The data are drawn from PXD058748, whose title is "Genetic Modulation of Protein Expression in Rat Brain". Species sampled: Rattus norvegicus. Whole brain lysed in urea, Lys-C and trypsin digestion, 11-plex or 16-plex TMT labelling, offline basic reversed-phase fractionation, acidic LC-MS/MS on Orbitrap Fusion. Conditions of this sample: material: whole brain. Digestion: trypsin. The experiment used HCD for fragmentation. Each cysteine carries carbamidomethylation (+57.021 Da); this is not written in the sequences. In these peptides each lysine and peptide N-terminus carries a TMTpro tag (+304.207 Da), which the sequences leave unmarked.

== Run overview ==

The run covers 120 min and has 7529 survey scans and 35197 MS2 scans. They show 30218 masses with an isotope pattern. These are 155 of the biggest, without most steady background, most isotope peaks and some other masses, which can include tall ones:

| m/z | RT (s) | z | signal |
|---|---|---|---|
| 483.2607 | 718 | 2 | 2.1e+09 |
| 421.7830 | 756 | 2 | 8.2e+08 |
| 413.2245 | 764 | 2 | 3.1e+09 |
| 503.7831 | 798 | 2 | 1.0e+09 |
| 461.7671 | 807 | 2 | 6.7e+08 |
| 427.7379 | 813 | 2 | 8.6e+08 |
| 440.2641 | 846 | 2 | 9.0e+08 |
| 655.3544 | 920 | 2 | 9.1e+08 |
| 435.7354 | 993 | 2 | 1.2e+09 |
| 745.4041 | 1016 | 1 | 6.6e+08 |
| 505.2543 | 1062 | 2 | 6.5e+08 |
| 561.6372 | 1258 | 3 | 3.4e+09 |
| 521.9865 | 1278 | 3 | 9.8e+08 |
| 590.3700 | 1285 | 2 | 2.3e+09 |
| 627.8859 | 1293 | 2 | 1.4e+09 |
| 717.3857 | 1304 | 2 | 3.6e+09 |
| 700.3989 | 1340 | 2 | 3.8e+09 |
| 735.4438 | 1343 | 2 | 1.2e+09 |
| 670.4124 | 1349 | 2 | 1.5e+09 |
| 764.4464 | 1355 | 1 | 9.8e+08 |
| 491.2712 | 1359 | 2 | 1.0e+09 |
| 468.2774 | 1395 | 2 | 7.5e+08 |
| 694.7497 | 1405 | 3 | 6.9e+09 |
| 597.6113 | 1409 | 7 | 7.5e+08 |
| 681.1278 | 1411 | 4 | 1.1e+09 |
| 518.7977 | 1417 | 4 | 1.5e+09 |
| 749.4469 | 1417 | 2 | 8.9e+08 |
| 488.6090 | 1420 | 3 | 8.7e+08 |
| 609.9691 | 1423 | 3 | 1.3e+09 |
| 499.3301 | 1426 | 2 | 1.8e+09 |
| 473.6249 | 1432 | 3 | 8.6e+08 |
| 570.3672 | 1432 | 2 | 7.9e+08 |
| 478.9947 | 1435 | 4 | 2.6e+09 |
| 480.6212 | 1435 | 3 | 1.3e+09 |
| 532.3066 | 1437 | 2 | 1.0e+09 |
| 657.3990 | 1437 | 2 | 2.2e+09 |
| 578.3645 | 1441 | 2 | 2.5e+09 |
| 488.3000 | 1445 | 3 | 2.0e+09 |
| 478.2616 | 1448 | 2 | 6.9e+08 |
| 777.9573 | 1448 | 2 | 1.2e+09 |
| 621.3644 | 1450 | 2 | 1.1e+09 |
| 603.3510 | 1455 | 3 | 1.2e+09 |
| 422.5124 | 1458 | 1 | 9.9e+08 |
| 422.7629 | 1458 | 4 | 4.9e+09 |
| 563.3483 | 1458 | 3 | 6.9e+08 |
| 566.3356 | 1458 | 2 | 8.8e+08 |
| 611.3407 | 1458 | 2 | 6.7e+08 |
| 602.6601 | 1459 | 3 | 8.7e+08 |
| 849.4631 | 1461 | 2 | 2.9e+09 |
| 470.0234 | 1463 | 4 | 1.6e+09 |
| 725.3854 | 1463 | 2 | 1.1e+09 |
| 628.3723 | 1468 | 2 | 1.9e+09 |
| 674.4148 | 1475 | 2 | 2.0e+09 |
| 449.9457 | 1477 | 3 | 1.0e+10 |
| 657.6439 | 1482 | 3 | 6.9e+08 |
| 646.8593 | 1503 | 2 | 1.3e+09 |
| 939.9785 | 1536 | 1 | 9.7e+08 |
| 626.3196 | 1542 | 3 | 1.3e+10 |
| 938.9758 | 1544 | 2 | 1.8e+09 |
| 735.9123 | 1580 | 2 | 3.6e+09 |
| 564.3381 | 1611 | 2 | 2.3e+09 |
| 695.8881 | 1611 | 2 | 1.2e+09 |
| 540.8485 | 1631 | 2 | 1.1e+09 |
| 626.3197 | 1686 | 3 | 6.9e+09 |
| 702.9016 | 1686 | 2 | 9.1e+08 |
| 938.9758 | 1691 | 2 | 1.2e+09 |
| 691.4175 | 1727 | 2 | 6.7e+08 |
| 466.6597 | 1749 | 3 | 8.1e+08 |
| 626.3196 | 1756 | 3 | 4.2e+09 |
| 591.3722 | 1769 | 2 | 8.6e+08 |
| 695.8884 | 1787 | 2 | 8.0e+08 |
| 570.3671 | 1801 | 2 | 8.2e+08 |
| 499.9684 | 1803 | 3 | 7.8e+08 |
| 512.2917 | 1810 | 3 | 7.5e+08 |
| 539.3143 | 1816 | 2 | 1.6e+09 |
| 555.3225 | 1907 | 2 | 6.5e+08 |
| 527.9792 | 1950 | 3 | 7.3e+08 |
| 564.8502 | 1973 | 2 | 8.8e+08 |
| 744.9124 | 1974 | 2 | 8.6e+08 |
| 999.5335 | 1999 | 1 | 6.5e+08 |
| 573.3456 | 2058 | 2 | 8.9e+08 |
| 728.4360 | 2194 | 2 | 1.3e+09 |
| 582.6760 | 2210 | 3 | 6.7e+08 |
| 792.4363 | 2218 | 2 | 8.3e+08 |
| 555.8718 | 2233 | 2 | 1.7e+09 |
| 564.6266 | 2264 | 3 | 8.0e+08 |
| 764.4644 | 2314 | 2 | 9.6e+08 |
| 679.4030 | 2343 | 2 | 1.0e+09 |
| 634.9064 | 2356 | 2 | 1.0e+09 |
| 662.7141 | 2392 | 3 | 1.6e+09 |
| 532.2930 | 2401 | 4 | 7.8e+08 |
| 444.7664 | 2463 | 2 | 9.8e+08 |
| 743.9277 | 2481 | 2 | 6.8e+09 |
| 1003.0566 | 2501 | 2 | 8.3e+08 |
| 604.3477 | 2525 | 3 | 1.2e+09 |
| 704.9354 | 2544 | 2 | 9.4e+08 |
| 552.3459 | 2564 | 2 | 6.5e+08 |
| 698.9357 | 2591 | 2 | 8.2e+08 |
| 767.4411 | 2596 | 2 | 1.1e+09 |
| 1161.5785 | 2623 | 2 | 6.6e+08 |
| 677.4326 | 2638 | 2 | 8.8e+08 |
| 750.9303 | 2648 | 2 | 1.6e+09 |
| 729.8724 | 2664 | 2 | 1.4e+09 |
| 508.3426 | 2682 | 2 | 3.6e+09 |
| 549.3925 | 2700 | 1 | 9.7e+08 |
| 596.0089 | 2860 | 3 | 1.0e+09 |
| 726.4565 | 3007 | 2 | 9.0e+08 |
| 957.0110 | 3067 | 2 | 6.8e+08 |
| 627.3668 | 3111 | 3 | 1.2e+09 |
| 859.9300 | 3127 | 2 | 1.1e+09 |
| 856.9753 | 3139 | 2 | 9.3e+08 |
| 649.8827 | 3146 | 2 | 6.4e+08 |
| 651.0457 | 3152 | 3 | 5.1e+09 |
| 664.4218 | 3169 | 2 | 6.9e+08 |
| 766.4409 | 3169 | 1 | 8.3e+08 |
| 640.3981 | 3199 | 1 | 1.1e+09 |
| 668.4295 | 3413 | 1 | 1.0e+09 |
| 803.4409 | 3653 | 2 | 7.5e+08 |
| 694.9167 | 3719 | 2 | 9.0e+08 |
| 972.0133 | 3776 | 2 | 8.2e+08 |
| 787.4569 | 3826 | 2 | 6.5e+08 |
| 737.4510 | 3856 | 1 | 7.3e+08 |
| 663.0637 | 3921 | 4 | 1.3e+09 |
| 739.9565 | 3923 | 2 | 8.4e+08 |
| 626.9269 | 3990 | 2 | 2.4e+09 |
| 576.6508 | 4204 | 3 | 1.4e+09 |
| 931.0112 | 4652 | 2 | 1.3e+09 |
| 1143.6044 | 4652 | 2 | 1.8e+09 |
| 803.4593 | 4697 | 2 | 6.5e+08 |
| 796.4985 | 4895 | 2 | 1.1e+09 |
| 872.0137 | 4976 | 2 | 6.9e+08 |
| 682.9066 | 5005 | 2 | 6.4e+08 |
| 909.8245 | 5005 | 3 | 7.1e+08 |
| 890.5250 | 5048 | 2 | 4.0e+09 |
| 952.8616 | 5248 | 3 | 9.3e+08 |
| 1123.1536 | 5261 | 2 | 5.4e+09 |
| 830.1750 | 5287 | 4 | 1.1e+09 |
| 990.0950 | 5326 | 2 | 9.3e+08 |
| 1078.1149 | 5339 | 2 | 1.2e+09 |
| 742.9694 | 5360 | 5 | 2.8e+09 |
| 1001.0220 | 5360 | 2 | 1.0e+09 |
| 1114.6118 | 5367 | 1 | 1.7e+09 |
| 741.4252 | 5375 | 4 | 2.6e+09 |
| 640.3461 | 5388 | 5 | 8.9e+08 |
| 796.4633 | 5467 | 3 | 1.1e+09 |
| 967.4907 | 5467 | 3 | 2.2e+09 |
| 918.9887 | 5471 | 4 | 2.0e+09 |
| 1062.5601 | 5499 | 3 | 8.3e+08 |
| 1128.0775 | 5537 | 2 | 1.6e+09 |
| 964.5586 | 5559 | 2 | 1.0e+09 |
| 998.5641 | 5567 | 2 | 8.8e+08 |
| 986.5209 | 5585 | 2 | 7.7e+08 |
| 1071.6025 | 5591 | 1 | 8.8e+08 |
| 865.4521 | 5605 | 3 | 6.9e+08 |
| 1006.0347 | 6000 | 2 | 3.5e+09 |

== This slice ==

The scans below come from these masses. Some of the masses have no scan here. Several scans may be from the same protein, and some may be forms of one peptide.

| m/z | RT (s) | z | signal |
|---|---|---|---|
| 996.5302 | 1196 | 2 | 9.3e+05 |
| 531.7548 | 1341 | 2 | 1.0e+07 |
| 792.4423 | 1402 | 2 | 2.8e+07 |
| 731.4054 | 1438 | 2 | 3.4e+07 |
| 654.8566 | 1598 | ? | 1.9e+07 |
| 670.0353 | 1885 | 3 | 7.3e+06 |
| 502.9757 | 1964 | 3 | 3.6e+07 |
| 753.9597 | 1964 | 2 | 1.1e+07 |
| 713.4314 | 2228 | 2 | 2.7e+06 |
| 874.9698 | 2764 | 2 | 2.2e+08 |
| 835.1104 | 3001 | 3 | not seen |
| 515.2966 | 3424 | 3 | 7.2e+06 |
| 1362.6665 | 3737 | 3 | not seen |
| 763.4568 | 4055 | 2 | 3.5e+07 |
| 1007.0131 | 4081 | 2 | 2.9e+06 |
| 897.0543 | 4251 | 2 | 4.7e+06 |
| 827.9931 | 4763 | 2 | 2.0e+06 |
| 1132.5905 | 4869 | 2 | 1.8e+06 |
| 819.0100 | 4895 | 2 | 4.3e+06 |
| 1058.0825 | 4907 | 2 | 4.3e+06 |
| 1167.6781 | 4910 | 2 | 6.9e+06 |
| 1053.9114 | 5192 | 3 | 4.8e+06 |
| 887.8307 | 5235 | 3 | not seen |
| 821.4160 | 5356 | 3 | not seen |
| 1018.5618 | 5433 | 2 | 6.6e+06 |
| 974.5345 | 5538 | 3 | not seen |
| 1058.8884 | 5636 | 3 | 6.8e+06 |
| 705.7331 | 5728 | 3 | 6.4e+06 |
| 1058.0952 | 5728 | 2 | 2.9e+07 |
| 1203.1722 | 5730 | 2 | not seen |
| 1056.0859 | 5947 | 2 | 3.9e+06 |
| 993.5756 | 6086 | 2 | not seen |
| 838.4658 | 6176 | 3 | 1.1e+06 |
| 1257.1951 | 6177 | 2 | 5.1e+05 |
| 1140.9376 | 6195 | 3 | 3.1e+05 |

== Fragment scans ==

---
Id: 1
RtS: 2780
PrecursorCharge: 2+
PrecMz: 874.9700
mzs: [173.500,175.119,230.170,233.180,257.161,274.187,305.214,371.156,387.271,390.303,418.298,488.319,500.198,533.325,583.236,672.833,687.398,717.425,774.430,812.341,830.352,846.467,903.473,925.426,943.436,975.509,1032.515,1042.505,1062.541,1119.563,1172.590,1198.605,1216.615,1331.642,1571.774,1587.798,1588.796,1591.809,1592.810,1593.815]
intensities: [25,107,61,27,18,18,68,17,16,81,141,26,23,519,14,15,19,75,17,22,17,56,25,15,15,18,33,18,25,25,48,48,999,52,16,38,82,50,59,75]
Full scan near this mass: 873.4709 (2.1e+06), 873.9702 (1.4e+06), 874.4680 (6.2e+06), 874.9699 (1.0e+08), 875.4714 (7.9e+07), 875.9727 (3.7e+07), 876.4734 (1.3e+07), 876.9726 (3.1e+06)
Candidates:
1) LDPGSEETQTLVR [0.99]
From: Elongation factor 1-gamma (Eef1g, Q68FR6)
Ions assigned: 175.119 y1 | 274.187 y2 | 387.271 y3 | 488.319 y4 | 717.425 y6 | 846.467 y7 | 975.509 y8 | 1062.541 y9 | 1119.563 y10 | 1216.615 y11 | 1331.642 y12 | 418.298 b1 | 533.325 b2 | 687.398 b4 | 774.430 b5 | 903.473 b6 | 1032.515 b7 | 257.161 y2-17 | 1198.605 y11-18 | 390.303 a1 | 371.156 PGSE internal | 500.198 PGSEE internal | 305.214 cleaved tag

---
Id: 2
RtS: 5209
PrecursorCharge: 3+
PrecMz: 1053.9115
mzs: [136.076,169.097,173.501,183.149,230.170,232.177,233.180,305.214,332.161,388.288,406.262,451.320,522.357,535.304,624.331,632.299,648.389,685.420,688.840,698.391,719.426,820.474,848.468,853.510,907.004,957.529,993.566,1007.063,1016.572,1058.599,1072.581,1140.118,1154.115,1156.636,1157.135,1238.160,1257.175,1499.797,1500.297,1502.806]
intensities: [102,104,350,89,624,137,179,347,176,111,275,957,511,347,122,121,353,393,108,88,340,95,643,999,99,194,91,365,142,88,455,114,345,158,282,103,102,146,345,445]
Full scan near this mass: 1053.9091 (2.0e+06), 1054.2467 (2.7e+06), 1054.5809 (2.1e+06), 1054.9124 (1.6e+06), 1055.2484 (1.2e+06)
Candidates:
1) TELAEPIAIRPTSETVMYPAYAK [0.99]
From: Bifunctional glutamate/proline--tRNA ligase (Eprs1, A0A8I6GJ92)
Ions assigned: 451.320 y1 | 522.357 y2 | 685.420 y3 | 853.510 y5 | 1016.572 y6 | 1156.636 y18(2+) | 406.262 b1 | 535.304 b2 | 648.389 b3 | 719.426 b4 | 848.468 b5 | 1058.599 b7 | 907.004 b14(2+) | 957.529 b15(2+) | 1007.063 b16(2+) | 1072.581 b17(2+) | 1154.115 b18(2+) | 1238.160 b20(2+) | 820.474 a5 | 169.097 PA internal | 332.161 YPA internal | 136.076 imm Y | 305.214 cleaved tag | 1157.135 y18(2+) isotope

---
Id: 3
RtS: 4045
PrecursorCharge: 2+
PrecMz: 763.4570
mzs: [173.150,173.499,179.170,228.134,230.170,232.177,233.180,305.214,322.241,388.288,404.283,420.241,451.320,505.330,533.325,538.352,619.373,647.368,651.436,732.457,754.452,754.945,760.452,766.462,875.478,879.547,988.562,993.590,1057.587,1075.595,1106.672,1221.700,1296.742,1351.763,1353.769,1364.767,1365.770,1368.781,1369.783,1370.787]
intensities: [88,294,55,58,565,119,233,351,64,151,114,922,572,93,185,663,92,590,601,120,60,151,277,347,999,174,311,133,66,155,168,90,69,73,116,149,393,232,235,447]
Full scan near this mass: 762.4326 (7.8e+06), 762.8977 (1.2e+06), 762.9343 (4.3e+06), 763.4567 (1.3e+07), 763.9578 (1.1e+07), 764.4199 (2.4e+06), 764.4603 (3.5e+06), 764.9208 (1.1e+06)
Candidates:
1) DNIIDVTK [0.45]
2) DINIDVTK [0.25]
These differ by one swap of neighbours.
From: Lipocalin/cytosolic fatty-acid binding domain-containing protein (Mup4, A0A8I5Y2J8), if the peptide is right
Ions assigned for the first candidate: 451.320 y1 | 651.436 y3 | 766.462 y4 | 879.547 y5 | 1106.672 y7 | 420.241 b1 | 647.368 b3 | 760.452 b4 | 875.478 b5 | 1075.595 b7 | 1057.587 b7-18 | 619.373 a3 | 732.457 a4 | 754.452 p-18(2+) | 754.945 p-17(2+) | 228.134 NI internal | 305.214 cleaved tag

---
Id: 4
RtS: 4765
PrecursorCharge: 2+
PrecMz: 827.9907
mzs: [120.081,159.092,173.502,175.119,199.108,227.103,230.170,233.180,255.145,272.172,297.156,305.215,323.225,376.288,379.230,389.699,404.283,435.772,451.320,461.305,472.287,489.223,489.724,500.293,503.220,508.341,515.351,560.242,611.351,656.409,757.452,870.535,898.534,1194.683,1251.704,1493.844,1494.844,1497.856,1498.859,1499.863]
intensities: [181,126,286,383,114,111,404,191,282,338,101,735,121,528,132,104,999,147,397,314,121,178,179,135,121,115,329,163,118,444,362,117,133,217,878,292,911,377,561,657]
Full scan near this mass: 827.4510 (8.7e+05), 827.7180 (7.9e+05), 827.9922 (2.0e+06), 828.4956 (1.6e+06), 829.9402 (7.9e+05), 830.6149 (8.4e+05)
Candidates:
1) VGPAQIEALTVPR [0.99]
From: Tenascin XB (Tnxb, A0A8I6AJ44)
Ions assigned: 175.119 y1 | 272.172 y2 | 472.287 y4 | 656.409 y6 | 898.534 y8 | 1194.683 y11 | 1251.704 y12 | 404.283 b1 | 461.305 b2 | 757.452 b5 | 870.535 b6 | 255.145 y2-17 | 376.288 a1 | 297.156 PAQ internal | 305.215 cleaved tag

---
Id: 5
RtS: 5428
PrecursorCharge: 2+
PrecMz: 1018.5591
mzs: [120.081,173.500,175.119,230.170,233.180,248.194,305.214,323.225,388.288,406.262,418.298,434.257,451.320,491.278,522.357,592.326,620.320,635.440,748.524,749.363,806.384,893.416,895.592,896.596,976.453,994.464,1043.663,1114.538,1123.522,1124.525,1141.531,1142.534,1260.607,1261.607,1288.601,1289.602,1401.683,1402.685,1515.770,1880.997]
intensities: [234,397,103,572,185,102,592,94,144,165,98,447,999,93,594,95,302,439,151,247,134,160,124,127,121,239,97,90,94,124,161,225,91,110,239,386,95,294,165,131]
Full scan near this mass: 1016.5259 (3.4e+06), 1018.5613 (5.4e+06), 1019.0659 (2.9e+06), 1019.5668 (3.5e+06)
Candidates:
1) EGEEGSTFFILAK [0.99]
From: cGMP-dependent protein kinase 2 (Prkg2, Q64595)
Ions assigned: 451.320 y1 | 522.357 y2 | 635.440 y3 | 748.524 y4 | 895.592 y5 | 434.257 b1 | 491.278 b2 | 620.320 b3 | 749.363 b4 | 806.384 b5 | 893.416 b6 | 994.464 b7 | 1141.531 b8 | 1288.601 b9 | 1401.683 b10 | 976.453 b7-18 | 1123.522 b8-18 | 406.262 a1 | 592.326 a3 | 1260.607 a9 | 120.081 imm F | 305.214 cleaved tag | 896.596 y5 isotope | 1124.525 b8-18 isotope | 1142.534 b8 isotope | 1261.607 a9 isotope

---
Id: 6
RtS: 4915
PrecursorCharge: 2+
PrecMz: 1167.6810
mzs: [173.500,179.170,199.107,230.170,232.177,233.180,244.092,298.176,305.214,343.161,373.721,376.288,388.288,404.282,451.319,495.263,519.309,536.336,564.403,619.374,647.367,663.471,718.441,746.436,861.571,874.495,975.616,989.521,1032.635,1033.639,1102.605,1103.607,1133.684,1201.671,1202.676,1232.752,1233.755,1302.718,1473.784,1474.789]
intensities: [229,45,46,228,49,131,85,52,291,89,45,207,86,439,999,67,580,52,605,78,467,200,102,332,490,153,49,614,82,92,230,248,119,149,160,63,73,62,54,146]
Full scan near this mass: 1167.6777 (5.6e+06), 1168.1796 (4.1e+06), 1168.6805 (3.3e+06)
Candidates:
1) VDQVQDIVTGNPTVIK [0.99]
From: IQ motif containing GTPase activating protein 2 (Iqgap2, A0A8I6AM38)
Ions assigned: 451.319 y1 | 564.403 y2 | 663.471 y3 | 861.571 y5 | 975.616 y6 | 1032.635 y7 | 1133.684 y8 | 1232.752 y9 | 404.282 b1 | 519.309 b2 | 647.367 b3 | 746.436 b4 | 874.495 b5 | 989.521 b6 | 1102.605 b7 | 1201.671 b8 | 1302.718 b9 | 1473.784 b11 | 376.288 a1 | 619.374 a3 | 718.441 a4 | 199.107 PT internal | 244.092 DQ internal | 298.176 PTV internal | 343.161 DQV internal | 305.214 cleaved tag | 1033.639 y7 isotope | 1103.607 b7 isotope | 1202.676 b8 isotope | 1233.755 y9 isotope

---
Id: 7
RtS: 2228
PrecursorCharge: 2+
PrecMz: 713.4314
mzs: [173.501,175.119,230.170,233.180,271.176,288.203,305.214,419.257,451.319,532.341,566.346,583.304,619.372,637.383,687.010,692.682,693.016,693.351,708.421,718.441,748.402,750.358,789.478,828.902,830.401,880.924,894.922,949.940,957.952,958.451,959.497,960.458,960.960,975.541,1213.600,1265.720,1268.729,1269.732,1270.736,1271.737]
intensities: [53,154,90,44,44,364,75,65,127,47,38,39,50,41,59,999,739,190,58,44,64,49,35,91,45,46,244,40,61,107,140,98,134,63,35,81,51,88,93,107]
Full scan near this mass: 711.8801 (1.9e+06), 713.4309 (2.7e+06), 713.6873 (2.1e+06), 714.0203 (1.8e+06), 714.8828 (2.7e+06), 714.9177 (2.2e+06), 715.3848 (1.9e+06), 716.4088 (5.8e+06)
Candidates:
1) NLSVAADK [0.90]
From: Tyrosine-protein kinase (Jak1, A6JRN2)
Ions assigned: 451.319 y1 | 566.346 y2 | 637.383 y3 | 708.421 y4 | 419.257 b1 | 532.341 b2 | 619.372 b3 | 718.441 b4 | 789.478 b5 | 975.541 b7 | 305.214 cleaved tag

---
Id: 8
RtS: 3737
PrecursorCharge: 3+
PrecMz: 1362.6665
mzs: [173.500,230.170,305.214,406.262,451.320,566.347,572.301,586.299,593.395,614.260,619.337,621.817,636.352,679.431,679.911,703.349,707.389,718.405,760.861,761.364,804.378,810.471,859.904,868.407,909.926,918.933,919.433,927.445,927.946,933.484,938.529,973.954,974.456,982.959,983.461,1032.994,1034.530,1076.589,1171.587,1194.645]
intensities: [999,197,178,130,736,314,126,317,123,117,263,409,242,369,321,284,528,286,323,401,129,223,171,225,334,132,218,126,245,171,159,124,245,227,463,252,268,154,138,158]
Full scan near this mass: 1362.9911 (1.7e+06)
Candidates:
1) TETAPETHAYDSQTQVPAMQADSQGAQQMLDK [0.90]
From: A-kinase anchor protein 12 (Akap12, Q5QD51)
Ions assigned: 451.320 y1 | 566.347 y2 | 679.431 y3 | 810.471 y4 | 938.529 y5 | 1194.645 y8 | 927.946 y14(2+) | 406.262 b1 | 636.352 b3 | 707.389 b4 | 933.484 b6 | 1034.530 b7 | 1171.587 b8 | 586.299 b8(2+) | 621.817 b9(2+) | 703.349 b10(2+) | 760.861 b11(2+) | 804.378 b12(2+) | 868.407 b13(2+) | 918.933 b14(2+) | 982.959 b15(2+) | 919.433 y14-17(2+) | 909.926 b14-18(2+) | 973.954 b15-18(2+) | 974.456 b15-17(2+) | 614.260 PAMQAD internal | 305.214 cleaved tag | 761.364 b11(2+) isotope | 983.461 b15(2+) isotope

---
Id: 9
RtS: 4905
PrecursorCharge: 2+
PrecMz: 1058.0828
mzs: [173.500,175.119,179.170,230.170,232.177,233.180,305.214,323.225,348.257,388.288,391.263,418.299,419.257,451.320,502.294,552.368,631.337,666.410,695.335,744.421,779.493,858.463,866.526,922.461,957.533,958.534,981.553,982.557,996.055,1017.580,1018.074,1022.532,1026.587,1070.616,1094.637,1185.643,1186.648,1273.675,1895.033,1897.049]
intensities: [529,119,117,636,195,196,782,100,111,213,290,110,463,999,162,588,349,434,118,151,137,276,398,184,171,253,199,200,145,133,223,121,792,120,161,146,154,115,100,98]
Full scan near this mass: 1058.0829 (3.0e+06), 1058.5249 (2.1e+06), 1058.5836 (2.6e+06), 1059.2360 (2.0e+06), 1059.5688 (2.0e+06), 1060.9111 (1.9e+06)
Candidates:
1) NM(ox)ELNVLDSLNTK [0.99]
From: AP-3 complex subunit delta-1 (Ap3d1, F7F0K5)
Ions assigned: 451.320 y1 | 552.368 y2 | 666.410 y3 | 779.493 y4 | 866.526 y5 | 981.553 y6 | 1094.637 y7 | 419.257 b1 | 695.335 b3 | 922.461 b5 | 502.294 b2-64 | 631.337 b3-64 | 744.421 b4-64 | 858.463 b5-64 | 957.533 b6-64 | 1070.616 b7-64 | 1185.643 b8-64 | 391.263 a1 | 305.214 cleaved tag | 982.557 y6 isotope | 1186.648 b8-64 isotope

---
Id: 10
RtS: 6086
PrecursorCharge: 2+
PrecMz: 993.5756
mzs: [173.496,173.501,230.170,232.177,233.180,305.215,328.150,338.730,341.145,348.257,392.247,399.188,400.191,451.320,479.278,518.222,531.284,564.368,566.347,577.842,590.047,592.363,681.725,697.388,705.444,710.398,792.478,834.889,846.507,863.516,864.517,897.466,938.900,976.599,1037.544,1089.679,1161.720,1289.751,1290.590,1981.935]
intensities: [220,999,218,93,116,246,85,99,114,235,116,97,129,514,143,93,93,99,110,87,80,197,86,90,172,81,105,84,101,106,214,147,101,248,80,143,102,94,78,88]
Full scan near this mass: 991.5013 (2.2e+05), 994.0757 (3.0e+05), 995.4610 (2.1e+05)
Candidates:
1) SSLLSALLAEMDK [0.99]
From: Multidrug resistance-associated protein 1 (Abcc1, Q8CG09)
Ions assigned: 451.320 y1 | 566.347 y2 | 697.388 y3 | 897.466 y5 | 392.247 b1 | 479.278 b2 | 592.363 b3 | 705.444 b4 | 792.478 b5 | 863.516 b6 | 976.599 b7 | 1089.679 b8 | 1289.751 b10 | 564.368 a3 | 305.215 cleaved tag

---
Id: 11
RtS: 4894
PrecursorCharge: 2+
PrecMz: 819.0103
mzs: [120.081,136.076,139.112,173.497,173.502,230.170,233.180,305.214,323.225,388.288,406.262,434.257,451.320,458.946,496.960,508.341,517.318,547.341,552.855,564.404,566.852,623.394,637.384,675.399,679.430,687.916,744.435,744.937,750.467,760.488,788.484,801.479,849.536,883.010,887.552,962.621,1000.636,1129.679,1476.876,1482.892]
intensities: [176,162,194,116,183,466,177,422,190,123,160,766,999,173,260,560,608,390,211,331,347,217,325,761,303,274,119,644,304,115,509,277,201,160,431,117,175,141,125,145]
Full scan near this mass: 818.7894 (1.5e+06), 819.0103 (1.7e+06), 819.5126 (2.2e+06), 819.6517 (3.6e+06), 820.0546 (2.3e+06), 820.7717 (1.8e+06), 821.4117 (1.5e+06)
Candidates:
1) EIQIVLEGK [0.99]
From: ATP-dependent zinc metalloprotease YME1L1 (Yme1l1, Q925S8)
Ions assigned: 451.320 y1 | 508.341 y2 | 637.384 y3 | 750.467 y4 | 849.536 y5 | 962.621 y6 | 434.257 b1 | 547.341 b2 | 675.399 b3 | 788.484 b4 | 887.552 b5 | 1000.636 b6 | 1129.679 b7 | 406.262 a1 | 760.488 a4 | 305.214 cleaved tag

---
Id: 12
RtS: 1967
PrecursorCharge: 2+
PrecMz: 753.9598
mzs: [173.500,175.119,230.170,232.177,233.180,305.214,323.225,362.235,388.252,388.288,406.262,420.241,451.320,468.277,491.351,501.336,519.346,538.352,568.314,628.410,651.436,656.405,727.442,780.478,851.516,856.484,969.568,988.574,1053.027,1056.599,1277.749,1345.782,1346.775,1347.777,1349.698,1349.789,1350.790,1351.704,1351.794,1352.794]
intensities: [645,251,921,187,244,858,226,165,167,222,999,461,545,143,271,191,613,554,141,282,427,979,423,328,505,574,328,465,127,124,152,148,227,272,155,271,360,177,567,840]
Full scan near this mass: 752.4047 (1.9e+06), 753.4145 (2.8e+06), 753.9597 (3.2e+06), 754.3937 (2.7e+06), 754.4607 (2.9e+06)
Candidates:
1) TIHAELSK [0.99]
From: Peptidyl-prolyl cis-trans isomerase FKBP8 (Fkbp8, Q3B7U9)
Ions assigned: 451.320 y1 | 538.352 y2 | 651.436 y3 | 780.478 y4 | 851.516 y5 | 988.574 y6 | 406.262 b1 | 519.346 b2 | 656.405 b3 | 727.442 b4 | 856.484 b5 | 969.568 b6 | 1056.599 b7 | 501.336 b2-18 | 491.351 a2 | 628.410 a3 | 305.214 cleaved tag

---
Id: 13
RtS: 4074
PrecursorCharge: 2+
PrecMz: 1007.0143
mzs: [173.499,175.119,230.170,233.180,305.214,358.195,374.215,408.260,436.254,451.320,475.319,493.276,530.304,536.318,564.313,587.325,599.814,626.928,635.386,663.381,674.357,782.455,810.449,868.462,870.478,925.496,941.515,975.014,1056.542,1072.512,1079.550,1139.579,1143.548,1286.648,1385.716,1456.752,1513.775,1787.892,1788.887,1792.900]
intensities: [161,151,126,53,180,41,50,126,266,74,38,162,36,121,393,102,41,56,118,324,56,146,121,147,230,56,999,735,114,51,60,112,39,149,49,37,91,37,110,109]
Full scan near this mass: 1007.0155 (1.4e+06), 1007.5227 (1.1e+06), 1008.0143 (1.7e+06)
Candidates:
1) MGAVFM(ox)DAPVSGGVGAAR [0.99]
From: 3-hydroxyisobutyrate dehydrogenase, mitochondrial (Hibadh, P29266)
Ions assigned: 175.119 y1 | 374.215 y4 | 530.304 y6 | 587.325 y7 | 674.357 y8 | 870.478 y10 | 941.515 y11 | 1056.542 y12 | 436.254 b1 | 493.276 b2 | 564.313 b3 | 663.381 b4 | 810.449 b5 | 1072.512 b7 | 1143.548 b8 | 1139.579 y13-64 | 1286.648 y14-64 | 1385.716 y15-64 | 1456.752 y16-64 | 1513.775 y17-64 | 1079.550 b8-64 | 408.260 a1 | 536.318 a3 | 635.386 a4 | 782.455 a5 | 975.014 p-64(2+) | 305.214 cleaved tag

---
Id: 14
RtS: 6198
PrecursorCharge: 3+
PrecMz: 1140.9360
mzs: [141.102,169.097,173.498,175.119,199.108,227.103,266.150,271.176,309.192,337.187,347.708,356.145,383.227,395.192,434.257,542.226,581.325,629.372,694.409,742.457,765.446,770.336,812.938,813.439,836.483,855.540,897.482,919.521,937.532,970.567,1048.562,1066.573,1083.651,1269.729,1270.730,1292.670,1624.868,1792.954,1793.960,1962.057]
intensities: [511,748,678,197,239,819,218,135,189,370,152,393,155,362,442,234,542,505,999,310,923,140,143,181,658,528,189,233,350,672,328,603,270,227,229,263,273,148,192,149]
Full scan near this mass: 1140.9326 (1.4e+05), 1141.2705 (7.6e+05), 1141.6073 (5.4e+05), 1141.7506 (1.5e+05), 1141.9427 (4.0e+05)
Candidates:
1) EFLAATEPEPAPAPAPEEWLDILGNGLLR [0.99]
From: Peptidyl-prolyl cis-trans isomerase FKBP8 (Fkbp8, Q3B7U9)
Ions assigned: 175.119 y1 | 629.372 y6 | 742.457 y7 | 855.540 y8 | 970.567 y9 | 1083.651 y10 | 1269.729 y11 | 1624.868 y14 | 812.938 y14(2+) | 1792.954 y16 | 434.257 b1 | 581.325 b2 | 694.409 b3 | 765.446 b4 | 836.483 b5 | 937.532 b6 | 1066.573 b7 | 1292.670 b9 | 271.176 y2-17 | 919.521 b6-18 | 1048.562 b7-18 | 141.102 PA-28 internal | 169.097 PA internal | 199.108 EP-28 internal | 227.103 EP internal | 266.150 PAP internal | 337.187 PAPA internal | 356.145 EPE internal | 395.192 PEPA internal | 542.226 PEEW internal | 770.336 PEEWLD internal | 813.439 y14(2+) isotope | 1270.730 y11 isotope | 1793.960 y16 isotope

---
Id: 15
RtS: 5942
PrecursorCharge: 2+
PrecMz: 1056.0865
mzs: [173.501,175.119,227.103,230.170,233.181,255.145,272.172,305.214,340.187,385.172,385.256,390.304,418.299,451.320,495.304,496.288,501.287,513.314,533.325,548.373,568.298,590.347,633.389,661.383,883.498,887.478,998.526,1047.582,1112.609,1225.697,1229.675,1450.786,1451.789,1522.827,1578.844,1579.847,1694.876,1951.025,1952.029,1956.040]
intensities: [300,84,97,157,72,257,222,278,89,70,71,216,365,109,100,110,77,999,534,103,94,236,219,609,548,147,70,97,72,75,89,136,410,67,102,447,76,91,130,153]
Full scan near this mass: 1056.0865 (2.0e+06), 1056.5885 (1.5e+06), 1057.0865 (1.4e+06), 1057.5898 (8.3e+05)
Candidates:
1) LDGAPELLDALADQLPR [0.99]
From: Fibrinogen C domain containing 1 (Fibcd1, D4ADA1)
Ions assigned: 175.119 y1 | 272.172 y2 | 385.256 y3 | 513.314 y4 | 883.498 y8 | 998.526 y9 | 1450.786 y13 | 1578.844 y15 | 418.299 b1 | 533.325 b2 | 590.347 b3 | 661.383 b4 | 887.478 b6 | 255.145 y2-17 | 495.304 y4-18 | 496.288 y4-17 | 390.304 a1 | 633.389 a4 | 1047.582 p-17(2+) | 227.103 PE internal | 340.187 PEL internal | 568.298 PELLD internal | 305.214 cleaved tag

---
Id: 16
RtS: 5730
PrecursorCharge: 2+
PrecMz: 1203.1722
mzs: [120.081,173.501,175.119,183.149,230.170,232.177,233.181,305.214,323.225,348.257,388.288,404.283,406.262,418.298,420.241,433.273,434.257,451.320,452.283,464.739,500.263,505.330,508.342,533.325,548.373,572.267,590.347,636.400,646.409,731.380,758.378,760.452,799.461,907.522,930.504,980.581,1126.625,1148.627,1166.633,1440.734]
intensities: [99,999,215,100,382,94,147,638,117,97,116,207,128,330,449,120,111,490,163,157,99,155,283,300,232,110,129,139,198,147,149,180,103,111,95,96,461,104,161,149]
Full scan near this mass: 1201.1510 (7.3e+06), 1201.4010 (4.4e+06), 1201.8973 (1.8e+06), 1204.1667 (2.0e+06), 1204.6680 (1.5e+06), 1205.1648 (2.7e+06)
Candidates:
1) DLLNFTGTIPVMYQGK [0.99]
From: UEV and lactate/malate dehyrogenase domains (Uevld, A0A8I6ALM7)
Ions assigned: 451.320 y1 | 508.342 y2 | 636.400 y3 | 799.461 y4 | 930.504 y5 | 1126.625 y7 | 420.241 b1 | 533.325 b2 | 646.409 b3 | 760.452 b4 | 907.522 b5 | 1166.633 b8 | 1148.627 b8-18 | 505.330 a2 | 120.081 imm F | 305.214 cleaved tag

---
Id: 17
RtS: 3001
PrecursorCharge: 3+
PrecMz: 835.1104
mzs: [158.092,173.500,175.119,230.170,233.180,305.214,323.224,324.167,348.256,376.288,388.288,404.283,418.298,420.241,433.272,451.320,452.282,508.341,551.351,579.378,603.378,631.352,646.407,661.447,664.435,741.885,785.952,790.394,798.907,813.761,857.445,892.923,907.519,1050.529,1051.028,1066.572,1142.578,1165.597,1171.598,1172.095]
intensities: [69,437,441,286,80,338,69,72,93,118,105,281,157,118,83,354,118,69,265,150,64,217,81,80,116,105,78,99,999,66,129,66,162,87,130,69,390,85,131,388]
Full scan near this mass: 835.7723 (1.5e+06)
Candidates:
1) VFLQDNPSRPTSPEAGNTLR [0.90]
From: Anaphase-promoting complex subunit 2 (Anapc2, F7EWF8)
Ions assigned: 175.119 y1 | 631.352 y6 | 857.445 y8 | 1142.578 y11 | 741.885 y14(2+) | 798.907 y15(2+) | 1050.529 y19(2+) | 404.283 b1 | 551.351 b2 | 664.435 b3 | 907.519 b5 | 158.092 y1-17 | 790.394 y15-17(2+) | 376.288 a1 | 305.214 cleaved tag | 1051.028 y19(2+) isotope

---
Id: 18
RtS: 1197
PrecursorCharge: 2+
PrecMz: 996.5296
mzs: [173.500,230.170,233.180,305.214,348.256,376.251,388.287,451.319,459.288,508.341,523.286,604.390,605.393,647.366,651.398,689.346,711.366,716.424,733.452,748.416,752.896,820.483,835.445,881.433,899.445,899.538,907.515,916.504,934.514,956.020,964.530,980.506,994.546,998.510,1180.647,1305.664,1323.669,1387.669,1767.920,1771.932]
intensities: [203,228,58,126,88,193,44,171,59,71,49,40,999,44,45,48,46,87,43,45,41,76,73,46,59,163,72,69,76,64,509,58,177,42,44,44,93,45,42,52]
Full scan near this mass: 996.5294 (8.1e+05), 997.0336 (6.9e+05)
Candidates:
1) AM(ox)STTSVSSSQPGK [0.99]
From: Drebrin-like protein (Dbnl, Q9JHL4)
Ions assigned: 451.319 y1 | 508.341 y2 | 605.393 y3 | 733.452 y4 | 820.483 y5 | 907.515 y6 | 994.546 y7 | 1180.647 y9 | 376.251 b1 | 523.286 b2 | 711.366 b4 | 899.445 b6 | 998.510 b7 | 1387.669 b11 | 716.424 y4-17 | 459.288 b2-64 | 647.366 b4-64 | 748.416 b5-64 | 835.445 b6-64 | 881.433 b6-18 | 934.514 b7-64 | 980.506 b7-18 | 1323.669 b11-64 | 348.256 a1 | 964.530 p-64(2+) | 305.214 cleaved tag

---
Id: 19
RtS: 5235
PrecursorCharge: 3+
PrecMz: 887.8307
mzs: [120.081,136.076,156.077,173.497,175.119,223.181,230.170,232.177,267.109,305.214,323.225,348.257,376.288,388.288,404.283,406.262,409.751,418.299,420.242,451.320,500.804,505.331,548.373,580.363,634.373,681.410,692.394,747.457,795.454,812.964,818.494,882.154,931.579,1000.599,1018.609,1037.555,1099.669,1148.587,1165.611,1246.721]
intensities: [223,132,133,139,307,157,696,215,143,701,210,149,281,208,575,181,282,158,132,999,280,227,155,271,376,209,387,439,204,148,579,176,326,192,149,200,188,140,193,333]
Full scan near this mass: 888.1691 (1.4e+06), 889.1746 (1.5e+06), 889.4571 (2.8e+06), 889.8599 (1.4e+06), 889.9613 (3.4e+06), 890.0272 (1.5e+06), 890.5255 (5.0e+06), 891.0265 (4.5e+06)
Candidates:
1) VTELALSVEHLQNQNTEK [0.99]
From: Ciliary rootlet coiled-coil, rootletin (Crocc, A0A8I5ZN13)
Ions assigned: 451.320 y1 | 580.363 y2 | 681.410 y3 | 795.454 y4 | 1037.555 y6 | 1165.611 y7 | 404.283 b1 | 505.331 b2 | 634.373 b3 | 747.457 b4 | 818.494 b5 | 931.579 b6 | 1018.609 b7 | 1246.721 b9 | 692.394 b10(2+) | 812.964 b12(2+) | 1148.587 y7-17 | 1000.599 b7-18 | 1099.669 b8-18 | 376.288 a1 | 882.154 p-17(3+) | 267.109 EH internal | 305.214 cleaved tag

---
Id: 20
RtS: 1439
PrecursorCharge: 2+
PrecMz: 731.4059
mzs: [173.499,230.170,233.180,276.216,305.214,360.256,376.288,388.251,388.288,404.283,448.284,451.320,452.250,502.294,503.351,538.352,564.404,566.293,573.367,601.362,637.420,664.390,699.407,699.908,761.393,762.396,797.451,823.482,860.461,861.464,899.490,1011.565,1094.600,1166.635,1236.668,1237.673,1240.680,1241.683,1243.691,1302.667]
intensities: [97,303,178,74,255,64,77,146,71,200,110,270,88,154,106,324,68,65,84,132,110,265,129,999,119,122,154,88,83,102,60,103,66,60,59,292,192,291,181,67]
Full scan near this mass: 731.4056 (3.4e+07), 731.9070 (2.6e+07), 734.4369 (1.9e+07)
Candidates:
1) M(ox)NVCVSK [0.99]
From: Heterogeneous nuclear ribonucleoprotein L (Hnrnpl, F1LQ48)
Ions assigned: 451.320 y1 | 538.352 y2 | 637.420 y3 | 797.451 y4 | 452.250 b1 | 566.293 b2 | 502.294 b2-64 | 601.362 b3-64 | 761.393 b4-64 | 860.461 b5-64 | 699.407 p-64(2+) | 305.214 cleaved tag

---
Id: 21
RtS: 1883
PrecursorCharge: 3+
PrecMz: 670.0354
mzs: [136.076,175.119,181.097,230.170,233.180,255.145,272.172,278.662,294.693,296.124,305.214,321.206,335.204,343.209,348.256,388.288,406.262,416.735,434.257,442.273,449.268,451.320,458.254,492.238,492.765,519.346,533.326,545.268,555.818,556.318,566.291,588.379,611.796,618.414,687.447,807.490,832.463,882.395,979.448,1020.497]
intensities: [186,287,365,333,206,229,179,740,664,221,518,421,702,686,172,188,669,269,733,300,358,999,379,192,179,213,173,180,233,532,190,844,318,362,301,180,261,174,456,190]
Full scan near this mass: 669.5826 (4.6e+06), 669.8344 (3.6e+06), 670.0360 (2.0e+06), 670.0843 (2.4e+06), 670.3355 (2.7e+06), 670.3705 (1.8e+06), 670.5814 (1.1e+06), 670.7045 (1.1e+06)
Candidates:
1) HNLYTCEVVHK [0.99]
From: Ig kappa chain C region, A allele (P01836)
Ions assigned: 451.320 y1 | 588.379 y2 | 294.693 y2(2+) | 687.447 y3 | 442.273 b1 | 556.318 b2 | 278.662 b2(2+) | 335.204 b3(2+) | 832.463 b4 | 416.735 b4(2+) | 611.796 b7(2+) | 458.254 b5-18(2+) | 136.076 imm Y | 305.214 cleaved tag

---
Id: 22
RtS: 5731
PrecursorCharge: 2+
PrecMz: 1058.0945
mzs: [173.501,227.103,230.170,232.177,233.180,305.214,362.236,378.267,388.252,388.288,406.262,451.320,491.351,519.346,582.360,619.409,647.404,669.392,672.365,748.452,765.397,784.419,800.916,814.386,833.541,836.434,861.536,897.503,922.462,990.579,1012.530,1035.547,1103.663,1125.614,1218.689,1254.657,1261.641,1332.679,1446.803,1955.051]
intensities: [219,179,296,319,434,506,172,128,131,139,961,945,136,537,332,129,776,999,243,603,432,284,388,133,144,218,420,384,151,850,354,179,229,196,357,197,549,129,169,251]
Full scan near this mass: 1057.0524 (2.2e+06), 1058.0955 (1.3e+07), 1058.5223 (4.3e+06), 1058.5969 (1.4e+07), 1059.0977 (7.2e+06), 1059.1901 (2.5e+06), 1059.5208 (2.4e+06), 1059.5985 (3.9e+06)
Candidates:
1) TLQTLEIDLDSMK [0.99]
From: Keratin, type I cytoskeletal 18 (Krt18, Q5BJY9) (or a close relative)
Ions assigned: 451.320 y1 | 582.360 y2 | 669.392 y3 | 784.419 y4 | 897.503 y5 | 1012.530 y6 | 1125.614 y7 | 1254.657 y8 | 406.262 b1 | 519.346 b2 | 647.404 b3 | 748.452 b4 | 861.536 b5 | 990.579 b6 | 1103.663 b7 | 1218.689 b8 | 1446.803 b10 | 378.267 a1 | 491.351 a2 | 619.409 a3 | 833.541 a5 | 305.214 cleaved tag

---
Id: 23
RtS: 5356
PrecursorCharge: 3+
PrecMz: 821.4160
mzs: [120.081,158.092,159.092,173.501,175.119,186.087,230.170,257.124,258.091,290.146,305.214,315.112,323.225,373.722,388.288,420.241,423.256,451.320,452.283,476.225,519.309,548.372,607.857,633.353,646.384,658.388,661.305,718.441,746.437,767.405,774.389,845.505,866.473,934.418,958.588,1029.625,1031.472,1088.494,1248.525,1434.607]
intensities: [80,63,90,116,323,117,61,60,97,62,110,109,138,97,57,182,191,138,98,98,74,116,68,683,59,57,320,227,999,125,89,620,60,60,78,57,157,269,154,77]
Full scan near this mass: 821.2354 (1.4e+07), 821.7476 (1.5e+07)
Candidates:
1) DVGGIVLANACGPCIGQWDR [0.99]
From: Aconitate hydratase, mitochondrial (Aco2, Q9ER34)
Ions assigned: 175.119 y1 | 290.146 y2 | 476.225 y3 | 661.305 y5 | 774.389 y6 | 934.418 y7 | 1031.472 y8 | 1088.494 y9 | 1248.525 y10 | 420.241 b1 | 519.309 b2 | 633.353 b4 | 746.437 b5 | 845.505 b6 | 958.588 b7 | 1029.625 b8 | 158.092 y1-17 | 718.441 a5 | 186.087 AN internal | 257.124 ANA internal | 258.091 PC internal | 315.112 CGP internal | 159.092 imm W | 305.214 cleaved tag

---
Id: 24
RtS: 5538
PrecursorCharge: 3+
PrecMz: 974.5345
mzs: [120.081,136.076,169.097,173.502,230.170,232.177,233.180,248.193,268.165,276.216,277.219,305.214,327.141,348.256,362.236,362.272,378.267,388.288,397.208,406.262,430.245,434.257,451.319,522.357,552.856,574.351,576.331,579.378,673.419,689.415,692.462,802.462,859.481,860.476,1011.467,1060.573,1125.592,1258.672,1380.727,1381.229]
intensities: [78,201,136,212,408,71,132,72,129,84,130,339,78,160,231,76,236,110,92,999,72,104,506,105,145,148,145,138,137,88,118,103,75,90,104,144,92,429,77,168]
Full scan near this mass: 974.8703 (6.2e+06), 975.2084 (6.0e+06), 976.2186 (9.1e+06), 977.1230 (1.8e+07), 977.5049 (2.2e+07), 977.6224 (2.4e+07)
Candidates:
1) TPAVEGLTEVEEEELRAELAK [0.90]
From: Tumor protein D54 (Tpd52l2, Q6PCT3)
Ions assigned: 451.319 y1 | 522.357 y2 | 552.856 y7(2+) | 860.476 y12(2+) | 1060.573 y16(2+) | 1258.672 y20(2+) | 406.262 b1 | 574.351 b3 | 673.419 b4 | 802.462 b5 | 859.481 b6 | 378.267 a1 | 169.097 PA internal | 268.165 PAV internal | 397.208 PAVE internal | 305.214 cleaved tag

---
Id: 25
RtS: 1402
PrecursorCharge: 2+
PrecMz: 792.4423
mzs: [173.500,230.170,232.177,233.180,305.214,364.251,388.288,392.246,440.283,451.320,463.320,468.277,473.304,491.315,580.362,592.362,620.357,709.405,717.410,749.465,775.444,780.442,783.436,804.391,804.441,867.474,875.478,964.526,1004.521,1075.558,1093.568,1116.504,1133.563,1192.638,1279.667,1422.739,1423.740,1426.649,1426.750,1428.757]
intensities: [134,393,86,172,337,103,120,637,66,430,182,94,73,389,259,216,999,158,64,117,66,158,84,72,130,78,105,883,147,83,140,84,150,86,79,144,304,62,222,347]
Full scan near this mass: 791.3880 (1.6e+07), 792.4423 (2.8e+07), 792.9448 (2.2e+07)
Candidates:
1) SVEPSAEEK [0.99]
From: NHS-like 2 (Nhsl2, A0ABK0LAX7)
Ions assigned: 451.320 y1 | 580.362 y2 | 709.405 y3 | 780.442 y4 | 867.474 y5 | 964.526 y6 | 1093.568 y7 | 1192.638 y8 | 392.246 b1 | 491.315 b2 | 620.357 b3 | 717.410 b4 | 804.441 b5 | 875.478 b6 | 1004.521 b7 | 1133.563 b8 | 1075.558 y7-18 | 473.304 b2-18 | 364.251 a1 | 463.320 a2 | 592.362 a3 | 783.436 p-18(2+) | 305.214 cleaved tag

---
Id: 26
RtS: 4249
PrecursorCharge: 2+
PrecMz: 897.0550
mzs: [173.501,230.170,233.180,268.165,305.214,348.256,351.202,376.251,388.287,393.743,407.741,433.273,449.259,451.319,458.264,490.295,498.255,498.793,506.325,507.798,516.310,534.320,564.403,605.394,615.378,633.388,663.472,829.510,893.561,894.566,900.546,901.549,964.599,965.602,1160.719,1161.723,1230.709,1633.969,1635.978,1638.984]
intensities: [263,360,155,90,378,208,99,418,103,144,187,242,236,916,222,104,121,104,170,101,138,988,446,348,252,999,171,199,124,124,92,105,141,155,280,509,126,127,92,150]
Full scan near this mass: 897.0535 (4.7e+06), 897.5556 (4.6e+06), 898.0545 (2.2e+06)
Candidates:
1) AGTVPVATEVLK [0.99]
From: RCG43087, isoform CRA_a (Plekha2, A6IW22)
Ions assigned: 451.319 y1 | 564.403 y2 | 663.472 y3 | 893.561 y5 | 964.599 y6 | 1160.719 y8 | 376.251 b1 | 433.273 b2 | 534.320 b3 | 633.388 b4 | 829.510 b6 | 900.546 b7 | 516.310 b3-18 | 615.378 b4-18 | 348.256 a1 | 506.325 a3 | 605.394 a4 | 268.165 PVA internal | 498.255 PVATE internal | 305.214 cleaved tag | 894.566 y5 isotope | 901.549 b7 isotope | 965.602 y6 isotope

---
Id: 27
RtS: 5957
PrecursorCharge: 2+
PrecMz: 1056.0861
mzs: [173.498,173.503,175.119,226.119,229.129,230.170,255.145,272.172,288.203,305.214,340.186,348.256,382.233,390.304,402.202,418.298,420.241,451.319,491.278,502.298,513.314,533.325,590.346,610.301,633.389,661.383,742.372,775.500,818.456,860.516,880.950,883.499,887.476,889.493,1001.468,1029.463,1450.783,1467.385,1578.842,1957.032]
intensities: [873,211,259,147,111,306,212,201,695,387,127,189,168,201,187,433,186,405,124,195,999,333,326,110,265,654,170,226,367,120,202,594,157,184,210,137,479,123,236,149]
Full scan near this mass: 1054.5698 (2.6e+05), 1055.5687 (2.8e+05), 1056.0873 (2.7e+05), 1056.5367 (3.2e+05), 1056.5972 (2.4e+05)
The same precursor as scan 15 and at about the same time. Recurring here: that scan's b4, b6, y1, y2, y4, y8, y13 and y15.
Candidates:
1) LDGAPELLDALADQLPR [0.99]
From: Fibrinogen C domain containing 1 (Fibcd1, D4ADA1)
Ions assigned: 175.119 y1 | 272.172 y2 | 513.314 y4 | 883.499 y8 | 1450.783 y13 | 1578.842 y15 | 418.298 b1 | 533.325 b2 | 590.346 b3 | 661.383 b4 | 887.476 b6 | 255.145 y2-17 | 390.304 a1 | 633.389 a4 | 226.119 GAP internal | 340.186 PEL internal | 305.214 cleaved tag

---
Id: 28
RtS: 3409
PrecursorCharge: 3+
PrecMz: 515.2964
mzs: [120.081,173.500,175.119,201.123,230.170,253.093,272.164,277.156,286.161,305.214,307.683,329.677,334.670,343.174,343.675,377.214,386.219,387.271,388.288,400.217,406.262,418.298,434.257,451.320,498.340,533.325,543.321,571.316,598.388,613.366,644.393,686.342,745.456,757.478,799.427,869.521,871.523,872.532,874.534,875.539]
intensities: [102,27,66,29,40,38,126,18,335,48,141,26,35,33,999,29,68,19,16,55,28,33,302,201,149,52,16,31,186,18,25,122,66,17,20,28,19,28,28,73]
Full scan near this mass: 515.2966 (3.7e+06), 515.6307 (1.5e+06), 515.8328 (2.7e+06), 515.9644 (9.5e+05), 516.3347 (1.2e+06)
Candidates:
1) EHDLFFK [0.99]
From: Phospholipid-transporting ATPase (Atp11b, A0A8I6ATU1)
Ions assigned: 451.320 y1 | 598.388 y2 | 745.456 y3 | 434.257 b1 | 571.316 b2 | 286.161 b2(2+) | 686.342 b3 | 343.675 b3(2+) | 799.427 b4 | 400.217 b4(2+) | 277.156 b2-18(2+) | 334.670 b3-18(2+) | 406.262 a1 | 543.321 a2 | 253.093 HD internal | 120.081 imm F | 305.214 cleaved tag

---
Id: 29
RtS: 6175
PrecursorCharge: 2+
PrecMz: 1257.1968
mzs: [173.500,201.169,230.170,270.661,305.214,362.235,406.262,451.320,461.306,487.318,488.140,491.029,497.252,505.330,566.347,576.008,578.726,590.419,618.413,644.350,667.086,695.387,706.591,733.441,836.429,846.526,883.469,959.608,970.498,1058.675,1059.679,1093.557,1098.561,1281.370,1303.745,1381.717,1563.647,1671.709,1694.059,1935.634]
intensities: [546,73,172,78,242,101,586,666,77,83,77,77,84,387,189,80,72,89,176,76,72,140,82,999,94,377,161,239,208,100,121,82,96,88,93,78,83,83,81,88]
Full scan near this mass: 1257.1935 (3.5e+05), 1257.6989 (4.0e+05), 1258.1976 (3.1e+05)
Candidates:
1) TVLDLIVEDLQSTSEDK [0.99]
From: Vir like m6A methyltransferase associated (Virma, D3ZKC9)
Ions assigned: 451.320 y1 | 566.347 y2 | 695.387 y3 | 883.469 y5 | 970.498 y6 | 1098.561 y7 | 406.262 b1 | 505.330 b2 | 618.413 b3 | 733.441 b4 | 846.526 b5 | 959.608 b6 | 1058.675 b7 | 487.318 b2-18 | 590.419 a3 | 305.214 cleaved tag | 1059.679 b7 isotope

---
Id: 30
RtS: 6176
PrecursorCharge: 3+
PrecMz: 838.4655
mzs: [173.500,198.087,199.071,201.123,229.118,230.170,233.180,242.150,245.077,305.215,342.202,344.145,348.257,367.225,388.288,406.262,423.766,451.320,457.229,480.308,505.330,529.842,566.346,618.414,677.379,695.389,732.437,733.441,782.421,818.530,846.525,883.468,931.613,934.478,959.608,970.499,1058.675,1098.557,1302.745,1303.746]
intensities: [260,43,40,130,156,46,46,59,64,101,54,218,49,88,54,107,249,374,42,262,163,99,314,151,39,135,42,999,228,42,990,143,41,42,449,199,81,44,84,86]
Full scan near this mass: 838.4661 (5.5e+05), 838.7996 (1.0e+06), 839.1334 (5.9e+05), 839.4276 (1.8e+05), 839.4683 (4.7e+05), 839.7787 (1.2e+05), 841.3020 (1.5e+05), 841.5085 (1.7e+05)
The same neutral mass as scan 29, in a different charge state and at about the same time. The peaks in common include that scan's b6, b7, y1, y2, y3, y5, y6 and y7.
Candidates:
1) TVLDLIVEDLQSTSEDK [0.99]
From: Vir like m6A methyltransferase associated (Virma, D3ZKC9)
Ions assigned: 451.320 y1 | 566.346 y2 | 695.389 y3 | 782.421 y4 | 883.468 y5 | 970.499 y6 | 1098.557 y7 | 406.262 b1 | 505.330 b2 | 618.414 b3 | 733.441 b4 | 846.525 b5 | 959.608 b6 | 1058.675 b7 | 1302.745 b9 | 677.379 y3-18 | 818.530 a5 | 931.613 a6 | 201.123 LD-28 internal | 229.118 LD internal | 242.150 LQ internal | 245.077 ED internal | 342.202 LDL internal | 344.145 VED internal | 457.229 IVED internal | 305.215 cleaved tag | 1303.746 b9 isotope

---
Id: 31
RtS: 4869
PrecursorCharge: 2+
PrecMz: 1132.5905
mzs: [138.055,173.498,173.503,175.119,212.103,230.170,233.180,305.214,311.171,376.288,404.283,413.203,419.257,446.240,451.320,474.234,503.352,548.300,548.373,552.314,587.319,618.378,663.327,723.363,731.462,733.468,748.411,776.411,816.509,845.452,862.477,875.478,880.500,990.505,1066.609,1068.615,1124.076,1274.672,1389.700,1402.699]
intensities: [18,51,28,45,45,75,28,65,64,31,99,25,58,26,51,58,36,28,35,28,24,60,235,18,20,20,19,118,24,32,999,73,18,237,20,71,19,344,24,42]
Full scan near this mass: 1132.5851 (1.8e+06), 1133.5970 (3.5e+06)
Candidates:
1) NEDLVDPSLDPNVYITR [0.99]
From: Netrin receptor UNC5A (Unc5a, O08721)
Ions assigned: 175.119 y1 | 552.314 y4 | 862.477 y7 | 1274.672 y11 | 1389.700 y12 | 419.257 b1 | 548.300 b2 | 663.327 b3 | 776.411 b4 | 875.478 b5 | 990.505 b6 | 1402.699 b10 | 845.452 y7-17 | 748.411 a4 | 1124.076 p-17(2+) | 212.103 PN internal | 311.171 PNV internal | 413.203 DPSL internal | 474.234 PNVY internal | 587.319 PNVYI internal | 305.214 cleaved tag

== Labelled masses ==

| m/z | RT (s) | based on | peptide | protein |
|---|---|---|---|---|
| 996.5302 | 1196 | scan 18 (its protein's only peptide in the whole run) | AM(ox)STTSVSSSQPGK | Dbnl (rests on one peptide) |
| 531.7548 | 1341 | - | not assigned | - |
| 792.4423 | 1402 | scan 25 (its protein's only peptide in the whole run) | SVEPSAEEK | Nhsl2 (rests on one peptide) |
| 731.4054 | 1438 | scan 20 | M(ox)NVCVSK | Hnrnpl |
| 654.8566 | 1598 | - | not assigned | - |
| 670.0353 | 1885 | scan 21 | HNLYTCEVVHK | Ig kappa chain C region, A allele (P01836) |
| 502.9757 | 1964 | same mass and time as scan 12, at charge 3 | TIHAELSK | Fkbp8 |
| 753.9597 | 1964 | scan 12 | TIHAELSK | Fkbp8 |
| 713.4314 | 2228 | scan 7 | NLSVAADK | Jak1 |
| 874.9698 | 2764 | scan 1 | LDPGSEETQTLVR | Eef1g |
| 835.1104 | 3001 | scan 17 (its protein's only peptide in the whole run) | VFLQDNPSRPTSPEAGNTLR | Anapc2 (rests on one peptide) |
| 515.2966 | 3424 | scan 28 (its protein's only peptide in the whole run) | EHDLFFK | Atp11b (rests on one peptide) |
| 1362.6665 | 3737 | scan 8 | TETAPETHAYDSQTQVPAMQADSQGAQQMLDK | Akap12 |
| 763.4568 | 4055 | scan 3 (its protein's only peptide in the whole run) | DNIIDVTK (only a guess) | Mup4, if the peptide is right (rests on one peptide) |
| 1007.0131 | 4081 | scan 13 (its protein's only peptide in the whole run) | MGAVFM(ox)DAPVSGGVGAAR | Hibadh (rests on one peptide) |
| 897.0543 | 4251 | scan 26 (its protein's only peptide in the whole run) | AGTVPVATEVLK | Plekha2 (rests on one peptide) |
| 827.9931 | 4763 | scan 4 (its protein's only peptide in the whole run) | VGPAQIEALTVPR | Tnxb (rests on one peptide) |
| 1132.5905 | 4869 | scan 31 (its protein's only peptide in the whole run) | NEDLVDPSLDPNVYITR | Unc5a (rests on one peptide) |
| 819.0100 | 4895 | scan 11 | EIQIVLEGK | Yme1l1 |
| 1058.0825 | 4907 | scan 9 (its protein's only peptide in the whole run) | NM(ox)ELNVLDSLNTK | Ap3d1 (rests on one peptide) |
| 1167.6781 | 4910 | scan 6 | VDQVQDIVTGNPTVIK | Iqgap2 |
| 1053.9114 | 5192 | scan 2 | TELAEPIAIRPTSETVMYPAYAK | Eprs1 |
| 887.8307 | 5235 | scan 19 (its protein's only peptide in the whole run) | VTELALSVEHLQNQNTEK | Crocc (rests on one peptide) |
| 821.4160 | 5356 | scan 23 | DVGGIVLANACGPCIGQWDR | Aco2 |
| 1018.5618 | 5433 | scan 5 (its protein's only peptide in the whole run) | EGEEGSTFFILAK | Prkg2 (rests on one peptide) |
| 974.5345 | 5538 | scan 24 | TPAVEGLTEVEEEELRAELAK | Tpd52l2 |
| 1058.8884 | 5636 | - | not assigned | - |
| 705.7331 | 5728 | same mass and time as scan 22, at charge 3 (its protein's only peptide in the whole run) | TLQTLEIDLDSMK | Krt18 (or a close relative) (rests on one peptide) |
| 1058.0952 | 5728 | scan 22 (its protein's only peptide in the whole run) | TLQTLEIDLDSMK | Krt18 (or a close relative) (rests on one peptide) |
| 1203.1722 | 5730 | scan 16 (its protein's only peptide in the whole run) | DLLNFTGTIPVMYQGK | Uevld (rests on one peptide) |
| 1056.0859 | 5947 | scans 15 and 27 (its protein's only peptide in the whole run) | LDGAPELLDALADQLPR | Fibcd1 (rests on one peptide) |
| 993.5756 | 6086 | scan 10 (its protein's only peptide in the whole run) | SSLLSALLAEMDK | Abcc1 (rests on one peptide) |
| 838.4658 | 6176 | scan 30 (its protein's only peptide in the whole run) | TVLDLIVEDLQSTSEDK | Virma (rests on one peptide) |
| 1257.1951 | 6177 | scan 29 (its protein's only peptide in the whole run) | TVLDLIVEDLQSTSEDK | Virma (rests on one peptide) |
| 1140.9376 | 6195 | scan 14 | EFLAATEPEPAPAPAPEEWLDILGNGLLR | Fkbp8 |

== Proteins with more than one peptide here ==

- Scans 12 and 14: 2 peptides of Peptidyl-prolyl cis-trans isomerase FKBP8 (Fkbp8, Q3B7U9). These scans cover residues 65-93 and 332-339 of its 403 residues.